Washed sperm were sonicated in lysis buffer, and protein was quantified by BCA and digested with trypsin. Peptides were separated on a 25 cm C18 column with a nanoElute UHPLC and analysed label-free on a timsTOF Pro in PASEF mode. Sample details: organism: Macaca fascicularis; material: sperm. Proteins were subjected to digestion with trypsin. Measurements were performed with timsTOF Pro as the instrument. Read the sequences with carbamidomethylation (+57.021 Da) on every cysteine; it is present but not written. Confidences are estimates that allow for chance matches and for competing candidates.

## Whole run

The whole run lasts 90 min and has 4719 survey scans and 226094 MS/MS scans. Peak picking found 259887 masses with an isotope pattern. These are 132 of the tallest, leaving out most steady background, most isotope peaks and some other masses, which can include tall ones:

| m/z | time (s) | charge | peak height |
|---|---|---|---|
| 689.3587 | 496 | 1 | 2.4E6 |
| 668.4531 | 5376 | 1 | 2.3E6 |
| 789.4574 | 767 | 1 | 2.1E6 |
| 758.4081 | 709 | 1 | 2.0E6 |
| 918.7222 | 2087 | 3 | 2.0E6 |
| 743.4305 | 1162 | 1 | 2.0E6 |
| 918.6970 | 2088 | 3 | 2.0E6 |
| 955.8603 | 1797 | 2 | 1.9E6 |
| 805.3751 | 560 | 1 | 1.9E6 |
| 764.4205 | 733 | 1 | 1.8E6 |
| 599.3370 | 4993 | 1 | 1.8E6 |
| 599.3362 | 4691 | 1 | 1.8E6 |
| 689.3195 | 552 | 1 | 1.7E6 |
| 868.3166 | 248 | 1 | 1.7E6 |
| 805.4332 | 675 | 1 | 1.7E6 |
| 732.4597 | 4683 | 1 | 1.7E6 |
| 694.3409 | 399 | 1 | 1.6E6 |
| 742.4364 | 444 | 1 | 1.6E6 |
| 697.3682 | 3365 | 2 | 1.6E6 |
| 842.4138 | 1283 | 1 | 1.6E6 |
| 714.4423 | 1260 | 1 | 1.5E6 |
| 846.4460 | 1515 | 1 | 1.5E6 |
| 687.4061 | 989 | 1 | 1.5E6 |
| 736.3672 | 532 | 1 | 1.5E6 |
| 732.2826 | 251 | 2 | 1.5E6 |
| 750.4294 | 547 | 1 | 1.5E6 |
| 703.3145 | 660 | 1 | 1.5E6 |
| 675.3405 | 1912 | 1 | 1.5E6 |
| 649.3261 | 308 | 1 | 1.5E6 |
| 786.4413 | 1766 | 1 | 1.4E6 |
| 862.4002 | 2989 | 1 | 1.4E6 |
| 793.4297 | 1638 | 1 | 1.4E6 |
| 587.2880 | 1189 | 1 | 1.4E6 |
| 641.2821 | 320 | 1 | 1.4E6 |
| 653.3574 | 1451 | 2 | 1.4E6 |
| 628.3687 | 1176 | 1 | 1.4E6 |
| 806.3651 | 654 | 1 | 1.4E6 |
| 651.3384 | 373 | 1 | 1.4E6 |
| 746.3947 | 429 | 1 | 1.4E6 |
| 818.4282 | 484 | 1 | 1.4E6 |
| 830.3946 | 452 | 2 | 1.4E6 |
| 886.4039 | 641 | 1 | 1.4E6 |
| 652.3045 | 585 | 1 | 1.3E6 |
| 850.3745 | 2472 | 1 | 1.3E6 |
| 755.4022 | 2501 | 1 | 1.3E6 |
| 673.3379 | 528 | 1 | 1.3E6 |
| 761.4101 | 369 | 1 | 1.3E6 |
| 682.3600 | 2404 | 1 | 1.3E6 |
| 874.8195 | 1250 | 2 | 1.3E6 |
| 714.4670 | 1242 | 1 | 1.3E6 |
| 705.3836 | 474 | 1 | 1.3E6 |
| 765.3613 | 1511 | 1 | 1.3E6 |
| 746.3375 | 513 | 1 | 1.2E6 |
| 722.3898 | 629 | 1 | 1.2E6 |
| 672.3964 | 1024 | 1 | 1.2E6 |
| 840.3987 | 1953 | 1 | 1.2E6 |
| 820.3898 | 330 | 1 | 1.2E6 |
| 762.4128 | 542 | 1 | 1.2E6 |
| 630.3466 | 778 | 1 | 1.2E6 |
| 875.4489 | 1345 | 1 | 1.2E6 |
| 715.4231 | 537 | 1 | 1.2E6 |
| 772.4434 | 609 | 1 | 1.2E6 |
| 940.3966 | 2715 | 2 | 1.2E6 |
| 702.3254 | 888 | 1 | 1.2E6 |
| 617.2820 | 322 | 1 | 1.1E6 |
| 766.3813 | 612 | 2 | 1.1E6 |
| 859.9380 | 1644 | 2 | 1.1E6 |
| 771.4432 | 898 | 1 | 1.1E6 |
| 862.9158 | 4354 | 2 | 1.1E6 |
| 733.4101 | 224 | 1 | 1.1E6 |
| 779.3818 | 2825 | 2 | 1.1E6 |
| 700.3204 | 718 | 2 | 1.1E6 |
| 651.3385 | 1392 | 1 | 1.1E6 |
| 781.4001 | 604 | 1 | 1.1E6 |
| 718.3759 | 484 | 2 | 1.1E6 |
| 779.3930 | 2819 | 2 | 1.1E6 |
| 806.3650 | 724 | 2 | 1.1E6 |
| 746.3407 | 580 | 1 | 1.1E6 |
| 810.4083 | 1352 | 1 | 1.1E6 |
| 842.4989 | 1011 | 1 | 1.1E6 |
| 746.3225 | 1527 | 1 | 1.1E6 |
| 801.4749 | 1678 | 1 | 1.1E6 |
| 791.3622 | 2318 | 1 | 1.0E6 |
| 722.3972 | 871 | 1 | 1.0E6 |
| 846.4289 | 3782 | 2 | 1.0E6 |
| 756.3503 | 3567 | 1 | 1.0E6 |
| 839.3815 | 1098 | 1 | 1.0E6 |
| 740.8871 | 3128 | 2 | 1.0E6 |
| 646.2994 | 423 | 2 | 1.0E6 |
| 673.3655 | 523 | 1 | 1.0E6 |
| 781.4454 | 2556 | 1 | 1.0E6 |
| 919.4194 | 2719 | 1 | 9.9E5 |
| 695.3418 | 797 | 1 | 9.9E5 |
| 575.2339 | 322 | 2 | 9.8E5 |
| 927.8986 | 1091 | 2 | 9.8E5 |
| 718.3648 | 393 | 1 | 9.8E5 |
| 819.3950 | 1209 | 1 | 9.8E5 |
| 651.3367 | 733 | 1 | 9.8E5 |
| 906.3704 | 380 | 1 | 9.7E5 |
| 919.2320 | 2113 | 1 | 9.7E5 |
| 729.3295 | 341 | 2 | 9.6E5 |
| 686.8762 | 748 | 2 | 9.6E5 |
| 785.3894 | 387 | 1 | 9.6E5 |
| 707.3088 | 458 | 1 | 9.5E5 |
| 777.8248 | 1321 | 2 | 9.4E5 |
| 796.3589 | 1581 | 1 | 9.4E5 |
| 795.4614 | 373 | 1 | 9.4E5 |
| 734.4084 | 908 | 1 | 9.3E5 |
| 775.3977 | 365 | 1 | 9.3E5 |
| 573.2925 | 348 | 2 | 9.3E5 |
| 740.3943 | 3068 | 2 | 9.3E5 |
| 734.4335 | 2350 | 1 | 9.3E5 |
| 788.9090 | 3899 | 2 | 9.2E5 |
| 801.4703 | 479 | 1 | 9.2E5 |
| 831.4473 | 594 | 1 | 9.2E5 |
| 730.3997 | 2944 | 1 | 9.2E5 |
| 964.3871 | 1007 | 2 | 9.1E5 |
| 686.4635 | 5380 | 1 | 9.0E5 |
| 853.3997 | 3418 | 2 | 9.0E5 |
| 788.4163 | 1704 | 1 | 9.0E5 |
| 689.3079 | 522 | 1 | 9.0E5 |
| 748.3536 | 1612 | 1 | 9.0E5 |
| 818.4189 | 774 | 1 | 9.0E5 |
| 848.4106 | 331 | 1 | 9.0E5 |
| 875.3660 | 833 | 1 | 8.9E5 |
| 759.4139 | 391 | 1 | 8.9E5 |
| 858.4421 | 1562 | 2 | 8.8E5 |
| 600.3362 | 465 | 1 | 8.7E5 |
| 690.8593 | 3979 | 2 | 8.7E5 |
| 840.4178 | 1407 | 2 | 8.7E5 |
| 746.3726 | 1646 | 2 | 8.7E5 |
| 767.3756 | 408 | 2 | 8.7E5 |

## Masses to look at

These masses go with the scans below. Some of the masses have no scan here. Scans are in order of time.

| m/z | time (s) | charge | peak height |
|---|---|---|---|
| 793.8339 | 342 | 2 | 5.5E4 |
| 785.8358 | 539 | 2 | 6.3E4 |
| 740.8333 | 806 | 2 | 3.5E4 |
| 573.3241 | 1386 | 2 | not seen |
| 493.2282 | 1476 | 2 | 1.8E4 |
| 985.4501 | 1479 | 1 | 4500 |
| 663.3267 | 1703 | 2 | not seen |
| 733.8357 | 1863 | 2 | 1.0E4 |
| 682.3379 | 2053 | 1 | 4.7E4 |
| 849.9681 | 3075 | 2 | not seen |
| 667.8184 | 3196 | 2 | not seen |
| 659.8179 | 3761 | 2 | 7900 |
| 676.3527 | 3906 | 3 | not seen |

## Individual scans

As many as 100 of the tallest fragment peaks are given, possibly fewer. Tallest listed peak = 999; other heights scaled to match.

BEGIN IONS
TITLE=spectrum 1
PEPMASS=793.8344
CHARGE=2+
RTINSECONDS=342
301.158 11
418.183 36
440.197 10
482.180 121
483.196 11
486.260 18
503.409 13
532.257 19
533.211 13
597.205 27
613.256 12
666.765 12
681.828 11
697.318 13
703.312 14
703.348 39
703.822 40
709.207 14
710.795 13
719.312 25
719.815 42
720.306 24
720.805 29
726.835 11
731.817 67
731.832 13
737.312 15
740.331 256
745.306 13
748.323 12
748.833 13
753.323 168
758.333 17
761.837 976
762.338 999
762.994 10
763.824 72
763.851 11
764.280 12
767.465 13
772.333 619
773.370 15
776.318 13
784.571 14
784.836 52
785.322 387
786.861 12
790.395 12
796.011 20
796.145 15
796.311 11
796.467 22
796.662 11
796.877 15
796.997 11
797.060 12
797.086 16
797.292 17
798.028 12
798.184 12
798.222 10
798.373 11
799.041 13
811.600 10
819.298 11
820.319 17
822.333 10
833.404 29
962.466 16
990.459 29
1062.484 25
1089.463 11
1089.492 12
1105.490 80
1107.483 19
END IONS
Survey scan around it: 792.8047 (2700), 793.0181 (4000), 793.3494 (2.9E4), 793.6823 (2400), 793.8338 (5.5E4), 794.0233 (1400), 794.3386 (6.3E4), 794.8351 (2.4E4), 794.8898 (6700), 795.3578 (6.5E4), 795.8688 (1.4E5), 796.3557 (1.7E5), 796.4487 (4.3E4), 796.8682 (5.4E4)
Ranking: {"RNNFK(+43.01)SAEDCM(+15.99)R": "30%", "another sequence or form": "70%"}
Annotated peaks: precursor-CH4SO 2+ iso1 at 762.338, precursor-CH4SO 2+ at 761.837, precursor-NH3 2+ at 785.322, y3 at 482.180, b9 at 1105.490, precursor-H2O 2+ at 784.836, b5 at 703.348, y3-CH4SO at 418.183, b8 at 990.459, y4 at 597.205, b4 at 532.257, y7-CH4SO at 820.319, y6 at 797.292, a8 at 962.466, b6-NH3 at 773.370, y4-CH4SO at 533.211, b6 at 790.395

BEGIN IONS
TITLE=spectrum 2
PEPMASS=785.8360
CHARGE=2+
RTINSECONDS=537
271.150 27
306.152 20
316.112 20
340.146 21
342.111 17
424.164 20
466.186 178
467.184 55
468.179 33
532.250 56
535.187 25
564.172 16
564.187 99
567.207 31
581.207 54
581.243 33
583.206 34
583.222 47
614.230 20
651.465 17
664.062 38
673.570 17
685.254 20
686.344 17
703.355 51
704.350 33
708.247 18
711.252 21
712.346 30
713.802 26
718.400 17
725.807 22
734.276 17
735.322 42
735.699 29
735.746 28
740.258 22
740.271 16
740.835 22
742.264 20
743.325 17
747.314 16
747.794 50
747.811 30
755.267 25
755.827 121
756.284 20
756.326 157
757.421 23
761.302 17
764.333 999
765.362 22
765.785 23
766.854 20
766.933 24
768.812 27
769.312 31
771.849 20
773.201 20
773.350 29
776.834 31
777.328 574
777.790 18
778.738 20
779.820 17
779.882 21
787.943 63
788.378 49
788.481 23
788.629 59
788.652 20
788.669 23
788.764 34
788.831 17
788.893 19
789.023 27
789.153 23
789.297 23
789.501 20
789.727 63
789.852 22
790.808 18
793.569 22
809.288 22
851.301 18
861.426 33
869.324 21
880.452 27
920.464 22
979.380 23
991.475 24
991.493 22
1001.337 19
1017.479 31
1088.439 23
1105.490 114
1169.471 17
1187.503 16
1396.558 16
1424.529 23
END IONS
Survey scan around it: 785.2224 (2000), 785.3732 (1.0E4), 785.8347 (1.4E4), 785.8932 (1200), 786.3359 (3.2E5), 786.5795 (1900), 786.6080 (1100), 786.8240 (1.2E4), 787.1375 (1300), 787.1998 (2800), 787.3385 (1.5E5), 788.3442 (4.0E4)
Ranking: {"RNNFK(+43.01)SAEDCMR": "90%"}
Annotated peaks: precursor-NH3 2+ at 777.328, y3 at 466.186, b9 at 1105.490, y4-NH3 at 564.187, b4 at 532.250, y4 at 581.207, b5 at 703.355, b7 at 861.426, precursor-H2O 2+ at 776.834, b6-NH3 at 773.350, b2 at 271.150, internal AED at 316.112, y2 at 306.152, y7-NH3 at 851.301, y9-NH3 at 1169.471, b11 at 1396.558

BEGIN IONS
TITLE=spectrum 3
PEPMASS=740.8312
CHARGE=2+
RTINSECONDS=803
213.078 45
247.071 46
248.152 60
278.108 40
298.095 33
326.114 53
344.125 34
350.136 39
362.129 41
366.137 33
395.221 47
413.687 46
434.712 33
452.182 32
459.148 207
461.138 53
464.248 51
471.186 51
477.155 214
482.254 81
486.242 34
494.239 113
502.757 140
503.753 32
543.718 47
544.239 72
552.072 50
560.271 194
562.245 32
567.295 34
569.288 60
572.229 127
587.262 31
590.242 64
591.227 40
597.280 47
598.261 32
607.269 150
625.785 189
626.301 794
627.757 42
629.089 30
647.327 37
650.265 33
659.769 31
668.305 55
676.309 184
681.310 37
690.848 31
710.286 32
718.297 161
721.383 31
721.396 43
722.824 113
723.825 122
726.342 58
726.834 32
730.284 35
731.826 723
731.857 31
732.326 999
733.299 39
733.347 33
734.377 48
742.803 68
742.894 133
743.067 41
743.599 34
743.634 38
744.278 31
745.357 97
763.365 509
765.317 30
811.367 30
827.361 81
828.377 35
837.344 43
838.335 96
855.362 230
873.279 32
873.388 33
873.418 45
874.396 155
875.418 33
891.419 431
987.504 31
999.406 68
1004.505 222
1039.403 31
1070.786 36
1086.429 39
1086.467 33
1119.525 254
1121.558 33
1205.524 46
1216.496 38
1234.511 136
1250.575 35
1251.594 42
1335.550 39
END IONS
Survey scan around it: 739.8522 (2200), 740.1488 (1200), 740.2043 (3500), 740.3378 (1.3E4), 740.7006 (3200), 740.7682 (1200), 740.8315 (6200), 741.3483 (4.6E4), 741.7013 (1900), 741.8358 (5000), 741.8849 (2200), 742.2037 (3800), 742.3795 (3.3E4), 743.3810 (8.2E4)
Ranking: {"ETMDLQHGSSFTK": "99%"}
Annotated peaks: precursor-NH3 2+ at 732.326, y6 at 626.301, precursor-H2O 2+ at 731.826, y7 at 763.365, y8 at 891.419, y10 at 1119.525, b7 at 855.362, y9 at 1004.505, b4 at 477.155, b4-H2O at 459.148, y10 2+ at 560.271, y11 2+ at 625.785, y12 2+ at 676.309, b6 at 718.297, y8-NH3 at 874.396, y9 2+ at 502.757, b5-H2O at 572.229, y9-NH3 2+ at 494.239, y7-H2O at 745.357, b7-NH3 at 838.335, y4 at 482.254, a7 at 827.361, b9 at 999.406, b5 at 590.242, y5 at 569.288, y4-H2O at 464.248, y3 at 395.221, b10 2+ at 543.718, internal MD at 247.071, y8-H2O at 873.418, b7-H2O at 837.344, b3 at 362.129, b10 at 1086.429, b11-NH3 at 1216.496, y11 at 1250.575, b3-H2O at 344.125, a5 at 562.245

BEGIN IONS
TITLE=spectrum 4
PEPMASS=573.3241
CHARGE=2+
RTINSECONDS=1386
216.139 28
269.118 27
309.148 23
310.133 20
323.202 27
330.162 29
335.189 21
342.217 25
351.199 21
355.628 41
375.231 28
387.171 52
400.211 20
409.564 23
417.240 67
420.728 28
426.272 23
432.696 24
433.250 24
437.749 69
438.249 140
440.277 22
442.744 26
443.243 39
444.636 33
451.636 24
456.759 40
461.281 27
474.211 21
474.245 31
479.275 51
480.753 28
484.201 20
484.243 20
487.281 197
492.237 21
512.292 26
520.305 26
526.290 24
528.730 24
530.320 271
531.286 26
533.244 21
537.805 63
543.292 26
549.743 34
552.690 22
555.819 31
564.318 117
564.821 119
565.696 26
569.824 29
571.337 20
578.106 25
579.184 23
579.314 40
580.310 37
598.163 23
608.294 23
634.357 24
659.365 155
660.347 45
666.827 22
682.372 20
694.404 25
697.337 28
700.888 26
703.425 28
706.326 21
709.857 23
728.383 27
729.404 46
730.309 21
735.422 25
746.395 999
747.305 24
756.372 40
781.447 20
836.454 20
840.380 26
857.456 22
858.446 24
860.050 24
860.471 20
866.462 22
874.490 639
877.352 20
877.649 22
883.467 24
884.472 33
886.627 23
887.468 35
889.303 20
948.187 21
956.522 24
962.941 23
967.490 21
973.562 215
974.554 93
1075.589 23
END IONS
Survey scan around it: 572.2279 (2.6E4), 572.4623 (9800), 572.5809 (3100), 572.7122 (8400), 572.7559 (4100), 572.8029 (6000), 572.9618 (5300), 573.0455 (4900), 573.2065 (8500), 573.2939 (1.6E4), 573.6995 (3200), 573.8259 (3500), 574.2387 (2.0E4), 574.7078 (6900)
Ranking: {"ATVKSELIER": "99%"}
Annotated peaks: y6 at 746.395, y7 at 874.490, y4 at 530.320, y8 at 973.562, b5 at 487.281, y5 at 659.365, precursor-H2O 2+ iso1 at 564.821, precursor-H2O 2+ at 564.318, y7 2+ at 437.749, y3 at 417.240, y9 2+ at 537.805, b7 at 729.404, internal SELI at 443.243, internal SEL at 330.162, y6-H2O at 728.383, y8-NH3 at 956.522, y7-NH3 at 857.456, y3-NH3 at 400.211

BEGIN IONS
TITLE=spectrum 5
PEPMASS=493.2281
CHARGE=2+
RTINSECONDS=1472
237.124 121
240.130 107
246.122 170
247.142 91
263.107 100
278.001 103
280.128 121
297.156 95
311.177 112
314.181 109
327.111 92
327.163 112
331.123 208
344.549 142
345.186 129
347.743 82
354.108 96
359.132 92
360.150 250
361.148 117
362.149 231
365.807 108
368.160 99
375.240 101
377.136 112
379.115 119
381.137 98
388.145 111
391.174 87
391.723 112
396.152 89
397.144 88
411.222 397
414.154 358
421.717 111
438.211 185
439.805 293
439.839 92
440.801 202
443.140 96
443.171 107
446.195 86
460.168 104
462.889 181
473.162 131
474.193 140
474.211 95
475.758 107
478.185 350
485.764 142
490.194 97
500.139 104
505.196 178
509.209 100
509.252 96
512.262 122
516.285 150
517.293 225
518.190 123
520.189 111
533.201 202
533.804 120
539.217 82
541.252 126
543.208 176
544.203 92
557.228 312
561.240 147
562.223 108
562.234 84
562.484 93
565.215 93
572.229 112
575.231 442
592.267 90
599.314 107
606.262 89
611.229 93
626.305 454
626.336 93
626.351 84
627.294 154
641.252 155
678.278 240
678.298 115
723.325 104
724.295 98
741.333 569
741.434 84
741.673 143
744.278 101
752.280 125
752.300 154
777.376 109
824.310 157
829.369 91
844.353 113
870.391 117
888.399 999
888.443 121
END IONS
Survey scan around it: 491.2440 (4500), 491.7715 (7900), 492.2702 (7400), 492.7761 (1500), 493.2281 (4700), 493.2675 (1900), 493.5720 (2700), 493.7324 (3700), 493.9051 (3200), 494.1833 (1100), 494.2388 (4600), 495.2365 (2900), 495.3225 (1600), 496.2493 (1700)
Ranking: {"PFDNTTYK": "99%"}
Annotated peaks: y7 at 888.399, y6 at 741.333, y5 at 626.305, b5 at 575.231, y3 at 411.222, internal FDNT at 478.185, b5-H2O at 557.228, b3 at 360.150, internal DNT at 331.123, b4 at 474.193, y4 at 512.262, y7-H2O at 870.391, y6-H2O at 723.325, a4 at 446.195

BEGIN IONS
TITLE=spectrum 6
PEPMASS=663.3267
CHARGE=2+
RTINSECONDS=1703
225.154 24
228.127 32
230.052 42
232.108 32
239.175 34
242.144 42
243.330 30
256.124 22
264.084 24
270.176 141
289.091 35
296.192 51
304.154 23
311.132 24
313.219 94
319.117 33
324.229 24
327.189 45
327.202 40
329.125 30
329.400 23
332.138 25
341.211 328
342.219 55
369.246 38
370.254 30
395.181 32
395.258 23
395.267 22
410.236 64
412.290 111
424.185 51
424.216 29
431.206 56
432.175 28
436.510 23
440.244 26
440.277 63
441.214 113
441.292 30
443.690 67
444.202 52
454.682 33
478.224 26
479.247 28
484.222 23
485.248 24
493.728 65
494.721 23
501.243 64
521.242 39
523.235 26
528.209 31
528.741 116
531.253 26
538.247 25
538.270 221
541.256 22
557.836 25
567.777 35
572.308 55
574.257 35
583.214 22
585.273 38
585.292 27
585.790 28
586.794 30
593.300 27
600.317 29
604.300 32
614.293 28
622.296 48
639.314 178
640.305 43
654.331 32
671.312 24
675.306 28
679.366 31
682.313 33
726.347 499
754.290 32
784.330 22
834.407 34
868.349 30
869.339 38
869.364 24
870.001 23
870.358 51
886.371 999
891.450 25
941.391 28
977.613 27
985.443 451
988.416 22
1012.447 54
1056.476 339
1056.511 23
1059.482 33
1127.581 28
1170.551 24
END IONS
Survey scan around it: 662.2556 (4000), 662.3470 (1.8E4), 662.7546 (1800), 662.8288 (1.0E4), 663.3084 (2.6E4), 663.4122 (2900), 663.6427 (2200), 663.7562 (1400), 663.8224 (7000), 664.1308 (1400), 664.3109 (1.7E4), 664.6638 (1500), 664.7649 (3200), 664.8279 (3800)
Ranking: {"VGLAVCSTPHER": "99%"}
Annotated peaks: y7 at 886.371, y6 at 726.347, y8 at 985.443, y9 at 1056.476, b4 at 341.211, y4 at 538.270, y5 at 639.314, b3 at 270.176, y9 2+ at 528.741, y3 at 441.214, a5 at 412.290, a4 at 313.219, y7 2+ at 443.690, b5 at 440.277, y3-NH3 at 424.185, y5-NH3 at 622.296, y4-NH3 at 521.242, precursor-H2O 2+ at 654.331, y7-H2O at 868.349, b6 at 600.317, y10 2+ iso1 at 585.790, y10 2+ at 585.292, y7-NH3 at 869.364, y8-H2O 2+ at 484.222, y2 at 304.154

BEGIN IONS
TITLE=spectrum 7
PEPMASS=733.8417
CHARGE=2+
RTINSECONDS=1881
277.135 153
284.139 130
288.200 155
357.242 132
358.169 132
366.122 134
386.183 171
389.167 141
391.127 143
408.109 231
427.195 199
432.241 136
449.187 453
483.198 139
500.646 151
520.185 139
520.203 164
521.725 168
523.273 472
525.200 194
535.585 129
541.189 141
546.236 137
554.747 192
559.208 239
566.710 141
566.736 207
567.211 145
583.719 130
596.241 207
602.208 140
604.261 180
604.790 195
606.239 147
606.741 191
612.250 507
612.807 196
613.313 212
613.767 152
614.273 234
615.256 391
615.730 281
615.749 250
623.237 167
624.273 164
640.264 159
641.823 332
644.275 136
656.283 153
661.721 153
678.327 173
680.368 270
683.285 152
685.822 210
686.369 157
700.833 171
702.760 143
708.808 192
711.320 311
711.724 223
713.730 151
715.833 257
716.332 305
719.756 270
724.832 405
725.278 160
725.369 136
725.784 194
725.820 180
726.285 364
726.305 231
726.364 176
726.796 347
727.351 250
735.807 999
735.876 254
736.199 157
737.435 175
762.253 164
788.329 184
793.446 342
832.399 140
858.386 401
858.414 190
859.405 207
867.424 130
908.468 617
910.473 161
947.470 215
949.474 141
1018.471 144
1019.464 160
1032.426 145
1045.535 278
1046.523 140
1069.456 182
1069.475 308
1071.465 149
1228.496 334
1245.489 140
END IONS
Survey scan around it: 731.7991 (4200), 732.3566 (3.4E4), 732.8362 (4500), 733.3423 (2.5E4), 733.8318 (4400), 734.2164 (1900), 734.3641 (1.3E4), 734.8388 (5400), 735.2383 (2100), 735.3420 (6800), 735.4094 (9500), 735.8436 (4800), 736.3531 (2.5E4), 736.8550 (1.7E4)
Ranking: {"EEYHDLYTLQR": "55%", "another sequence or form": "45%"}
Annotated peaks: y7 at 908.468, y8 2+ at 523.273, precursor-H2O 2+ at 724.832, y6 at 793.446, y8 at 1045.535, y5 at 680.368, b4 at 559.208, y9 2+ at 604.790, b4-H2O at 541.189

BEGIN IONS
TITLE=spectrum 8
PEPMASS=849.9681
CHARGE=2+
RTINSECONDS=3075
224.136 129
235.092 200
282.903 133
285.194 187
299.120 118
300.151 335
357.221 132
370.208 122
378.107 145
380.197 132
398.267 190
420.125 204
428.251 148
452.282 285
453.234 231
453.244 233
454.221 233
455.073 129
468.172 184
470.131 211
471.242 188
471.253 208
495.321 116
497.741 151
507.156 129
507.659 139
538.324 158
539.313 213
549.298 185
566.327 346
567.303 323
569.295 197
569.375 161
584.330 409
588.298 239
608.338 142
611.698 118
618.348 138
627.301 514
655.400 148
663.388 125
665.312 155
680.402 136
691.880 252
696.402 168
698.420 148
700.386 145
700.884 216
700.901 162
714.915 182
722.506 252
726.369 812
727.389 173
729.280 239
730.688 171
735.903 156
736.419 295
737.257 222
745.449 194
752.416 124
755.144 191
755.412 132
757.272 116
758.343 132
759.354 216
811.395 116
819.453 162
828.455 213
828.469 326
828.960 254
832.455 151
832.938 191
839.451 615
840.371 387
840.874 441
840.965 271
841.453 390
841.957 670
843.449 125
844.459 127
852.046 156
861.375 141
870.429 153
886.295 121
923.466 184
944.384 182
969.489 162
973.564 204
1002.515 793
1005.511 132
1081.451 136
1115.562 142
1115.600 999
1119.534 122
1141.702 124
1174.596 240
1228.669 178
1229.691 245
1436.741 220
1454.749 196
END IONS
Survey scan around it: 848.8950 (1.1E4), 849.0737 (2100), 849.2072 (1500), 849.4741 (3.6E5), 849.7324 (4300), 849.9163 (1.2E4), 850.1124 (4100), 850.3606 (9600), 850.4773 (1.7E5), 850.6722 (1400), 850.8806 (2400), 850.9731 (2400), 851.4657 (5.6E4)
Ranking: {"EVAK(+43.01)IIYIVHDEVK": "90%"}
Annotated peaks: y9 at 1115.600, y6 at 726.369, y8 at 1002.515, precursor-NH3 2+ iso1 at 841.957, y7 at 839.451, y5 at 627.301, b5 at 584.330, precursor-NH3 2+ at 841.453, b5-H2O at 566.327, b3 at 300.151, b5-NH3 at 567.303, precursor-H2O 2+ at 840.965, y11-NH3 2+ at 691.880, b4-H2O at 453.244, b4-NH3 at 454.221, b12-NH3 at 1436.741, y11 2+ iso1 at 700.884, b4 at 471.253, b8 at 973.564, y9-H2O 2+ at 549.298, y10 at 1228.669, b12 2+ at 727.389, y12 2+ at 735.903, y11 2+ at 700.386, b6-NH3 at 680.402, b7-NH3 iso1 at 844.459, b7-NH3 at 843.449

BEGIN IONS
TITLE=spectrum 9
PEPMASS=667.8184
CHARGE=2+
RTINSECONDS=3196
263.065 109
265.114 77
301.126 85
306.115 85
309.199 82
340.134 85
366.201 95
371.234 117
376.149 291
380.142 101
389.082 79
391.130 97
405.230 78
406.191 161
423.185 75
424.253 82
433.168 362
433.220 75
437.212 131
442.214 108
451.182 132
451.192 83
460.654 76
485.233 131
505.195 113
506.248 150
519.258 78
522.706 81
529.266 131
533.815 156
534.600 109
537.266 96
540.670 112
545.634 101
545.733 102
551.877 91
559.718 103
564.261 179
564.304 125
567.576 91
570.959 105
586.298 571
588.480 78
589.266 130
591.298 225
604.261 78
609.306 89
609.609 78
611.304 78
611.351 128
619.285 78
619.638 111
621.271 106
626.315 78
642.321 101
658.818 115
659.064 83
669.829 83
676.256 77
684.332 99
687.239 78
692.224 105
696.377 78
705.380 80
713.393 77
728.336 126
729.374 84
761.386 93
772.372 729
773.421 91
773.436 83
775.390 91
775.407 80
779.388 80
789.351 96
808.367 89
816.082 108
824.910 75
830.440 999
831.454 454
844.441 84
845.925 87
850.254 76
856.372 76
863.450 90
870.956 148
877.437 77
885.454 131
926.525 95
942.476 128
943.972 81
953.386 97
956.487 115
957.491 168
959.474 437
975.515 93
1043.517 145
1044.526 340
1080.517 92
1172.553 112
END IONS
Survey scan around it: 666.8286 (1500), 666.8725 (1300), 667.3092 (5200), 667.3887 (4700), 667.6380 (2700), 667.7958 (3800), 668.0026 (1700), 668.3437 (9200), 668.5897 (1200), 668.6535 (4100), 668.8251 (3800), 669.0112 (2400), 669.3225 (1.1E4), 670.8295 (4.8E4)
Ranking: {"M(+15.99)DLEGGWELLR": "55%", "another sequence or form": "45%"}
Annotated peaks: y7 at 830.440, y8 at 959.474, b3 at 376.149, y8-NH3 at 942.476, precursor-H2O 2+ at 658.818, b4 at 505.195, b2 at 263.065, y6 at 773.436

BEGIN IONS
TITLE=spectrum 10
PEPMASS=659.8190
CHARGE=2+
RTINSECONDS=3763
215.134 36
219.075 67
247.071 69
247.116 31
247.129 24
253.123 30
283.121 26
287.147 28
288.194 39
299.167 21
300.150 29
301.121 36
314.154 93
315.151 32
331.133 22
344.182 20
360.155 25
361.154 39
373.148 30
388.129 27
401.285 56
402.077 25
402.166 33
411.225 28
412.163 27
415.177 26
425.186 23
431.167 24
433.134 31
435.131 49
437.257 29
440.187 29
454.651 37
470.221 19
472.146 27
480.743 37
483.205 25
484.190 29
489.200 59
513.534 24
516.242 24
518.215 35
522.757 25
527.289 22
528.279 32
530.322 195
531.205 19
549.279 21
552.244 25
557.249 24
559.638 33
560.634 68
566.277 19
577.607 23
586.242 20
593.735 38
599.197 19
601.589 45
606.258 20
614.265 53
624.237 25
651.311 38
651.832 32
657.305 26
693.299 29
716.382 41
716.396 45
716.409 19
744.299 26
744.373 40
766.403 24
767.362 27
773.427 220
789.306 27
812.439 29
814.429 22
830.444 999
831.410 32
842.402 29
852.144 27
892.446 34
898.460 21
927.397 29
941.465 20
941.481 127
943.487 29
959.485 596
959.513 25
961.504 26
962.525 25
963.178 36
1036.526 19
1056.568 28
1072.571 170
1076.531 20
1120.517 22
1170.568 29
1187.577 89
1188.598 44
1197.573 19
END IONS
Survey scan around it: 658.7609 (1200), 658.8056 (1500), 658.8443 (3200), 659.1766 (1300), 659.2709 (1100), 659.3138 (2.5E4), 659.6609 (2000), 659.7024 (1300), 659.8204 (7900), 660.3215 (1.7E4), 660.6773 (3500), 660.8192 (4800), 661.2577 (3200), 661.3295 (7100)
Ranking: {"MDLEGGWELLR": "99%"}
Annotated peaks: y7 at 830.444, y8 at 959.485, y6 at 773.427, y4 at 530.322, y9 at 1072.571, y8-H2O at 941.481, y10 at 1187.577, b2 at 247.071, a2 at 219.075, b4 at 489.200, y3 at 401.285, precursor-NH3 2+ at 651.311, y9-NH3 2+ at 528.279, internal GWE at 373.148, y7-H2O at 812.439, y10-NH3 at 1170.568, b7 at 789.306, internal DLEG at 415.177, b3 at 360.155, y5 at 716.409

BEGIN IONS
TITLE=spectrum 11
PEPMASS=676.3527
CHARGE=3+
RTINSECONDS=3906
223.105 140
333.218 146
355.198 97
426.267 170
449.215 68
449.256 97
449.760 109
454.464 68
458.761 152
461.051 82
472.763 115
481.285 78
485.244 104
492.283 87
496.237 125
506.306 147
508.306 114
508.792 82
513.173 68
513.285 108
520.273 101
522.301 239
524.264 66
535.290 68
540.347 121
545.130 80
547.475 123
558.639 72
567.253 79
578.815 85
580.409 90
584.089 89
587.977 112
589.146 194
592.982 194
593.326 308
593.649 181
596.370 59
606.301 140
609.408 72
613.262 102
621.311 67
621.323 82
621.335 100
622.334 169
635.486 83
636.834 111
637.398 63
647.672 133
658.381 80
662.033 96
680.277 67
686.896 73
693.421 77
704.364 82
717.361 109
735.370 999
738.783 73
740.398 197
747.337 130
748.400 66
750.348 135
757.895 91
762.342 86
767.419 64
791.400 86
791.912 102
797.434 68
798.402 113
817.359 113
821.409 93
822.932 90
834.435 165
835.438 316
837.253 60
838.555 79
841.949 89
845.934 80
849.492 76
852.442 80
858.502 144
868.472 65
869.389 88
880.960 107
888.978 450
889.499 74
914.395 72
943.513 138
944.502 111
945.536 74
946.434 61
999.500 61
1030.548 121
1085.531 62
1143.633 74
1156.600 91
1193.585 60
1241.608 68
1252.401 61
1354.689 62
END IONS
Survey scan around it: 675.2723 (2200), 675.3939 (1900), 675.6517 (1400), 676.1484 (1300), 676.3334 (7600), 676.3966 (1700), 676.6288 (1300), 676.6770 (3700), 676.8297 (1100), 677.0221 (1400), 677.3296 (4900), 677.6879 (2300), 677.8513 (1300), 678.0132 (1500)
Ranking: {"SYPSLKPLGSYVNDFLAR": "90%"}
Annotated peaks: y6 at 735.370, y16 2+ at 888.978, y13 2+ at 740.398, internal PSLK at 426.267, y7 at 834.435, y4 at 506.306, a2 at 223.105, b9 at 943.513, b10 at 1030.548, y6-H2O at 717.361, y5 at 621.335, b8-H2O at 868.472

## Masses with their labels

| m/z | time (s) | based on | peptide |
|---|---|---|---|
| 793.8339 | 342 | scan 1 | RNNFK(+43.01)SAEDCM(+15.99)R (only a guess) |
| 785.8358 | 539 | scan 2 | RNNFK(+43.01)SAEDCMR |
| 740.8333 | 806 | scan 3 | ETMDLQHGSSFTK |
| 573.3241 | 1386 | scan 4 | ATVKSELIER |
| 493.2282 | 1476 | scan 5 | PFDNTTYK |
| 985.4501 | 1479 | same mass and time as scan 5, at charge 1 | PFDNTTYK |
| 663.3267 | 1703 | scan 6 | VGLAVCSTPHER |
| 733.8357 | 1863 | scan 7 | EEYHDLYTLQR (uncertain) |
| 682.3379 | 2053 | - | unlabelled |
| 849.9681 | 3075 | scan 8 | EVAK(+43.01)IIYIVHDEVK |
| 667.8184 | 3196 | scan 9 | M(+15.99)DLEGGWELLR (uncertain) |
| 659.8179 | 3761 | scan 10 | MDLEGGWELLR |
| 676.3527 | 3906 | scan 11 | SYPSLKPLGSYVNDFLAR |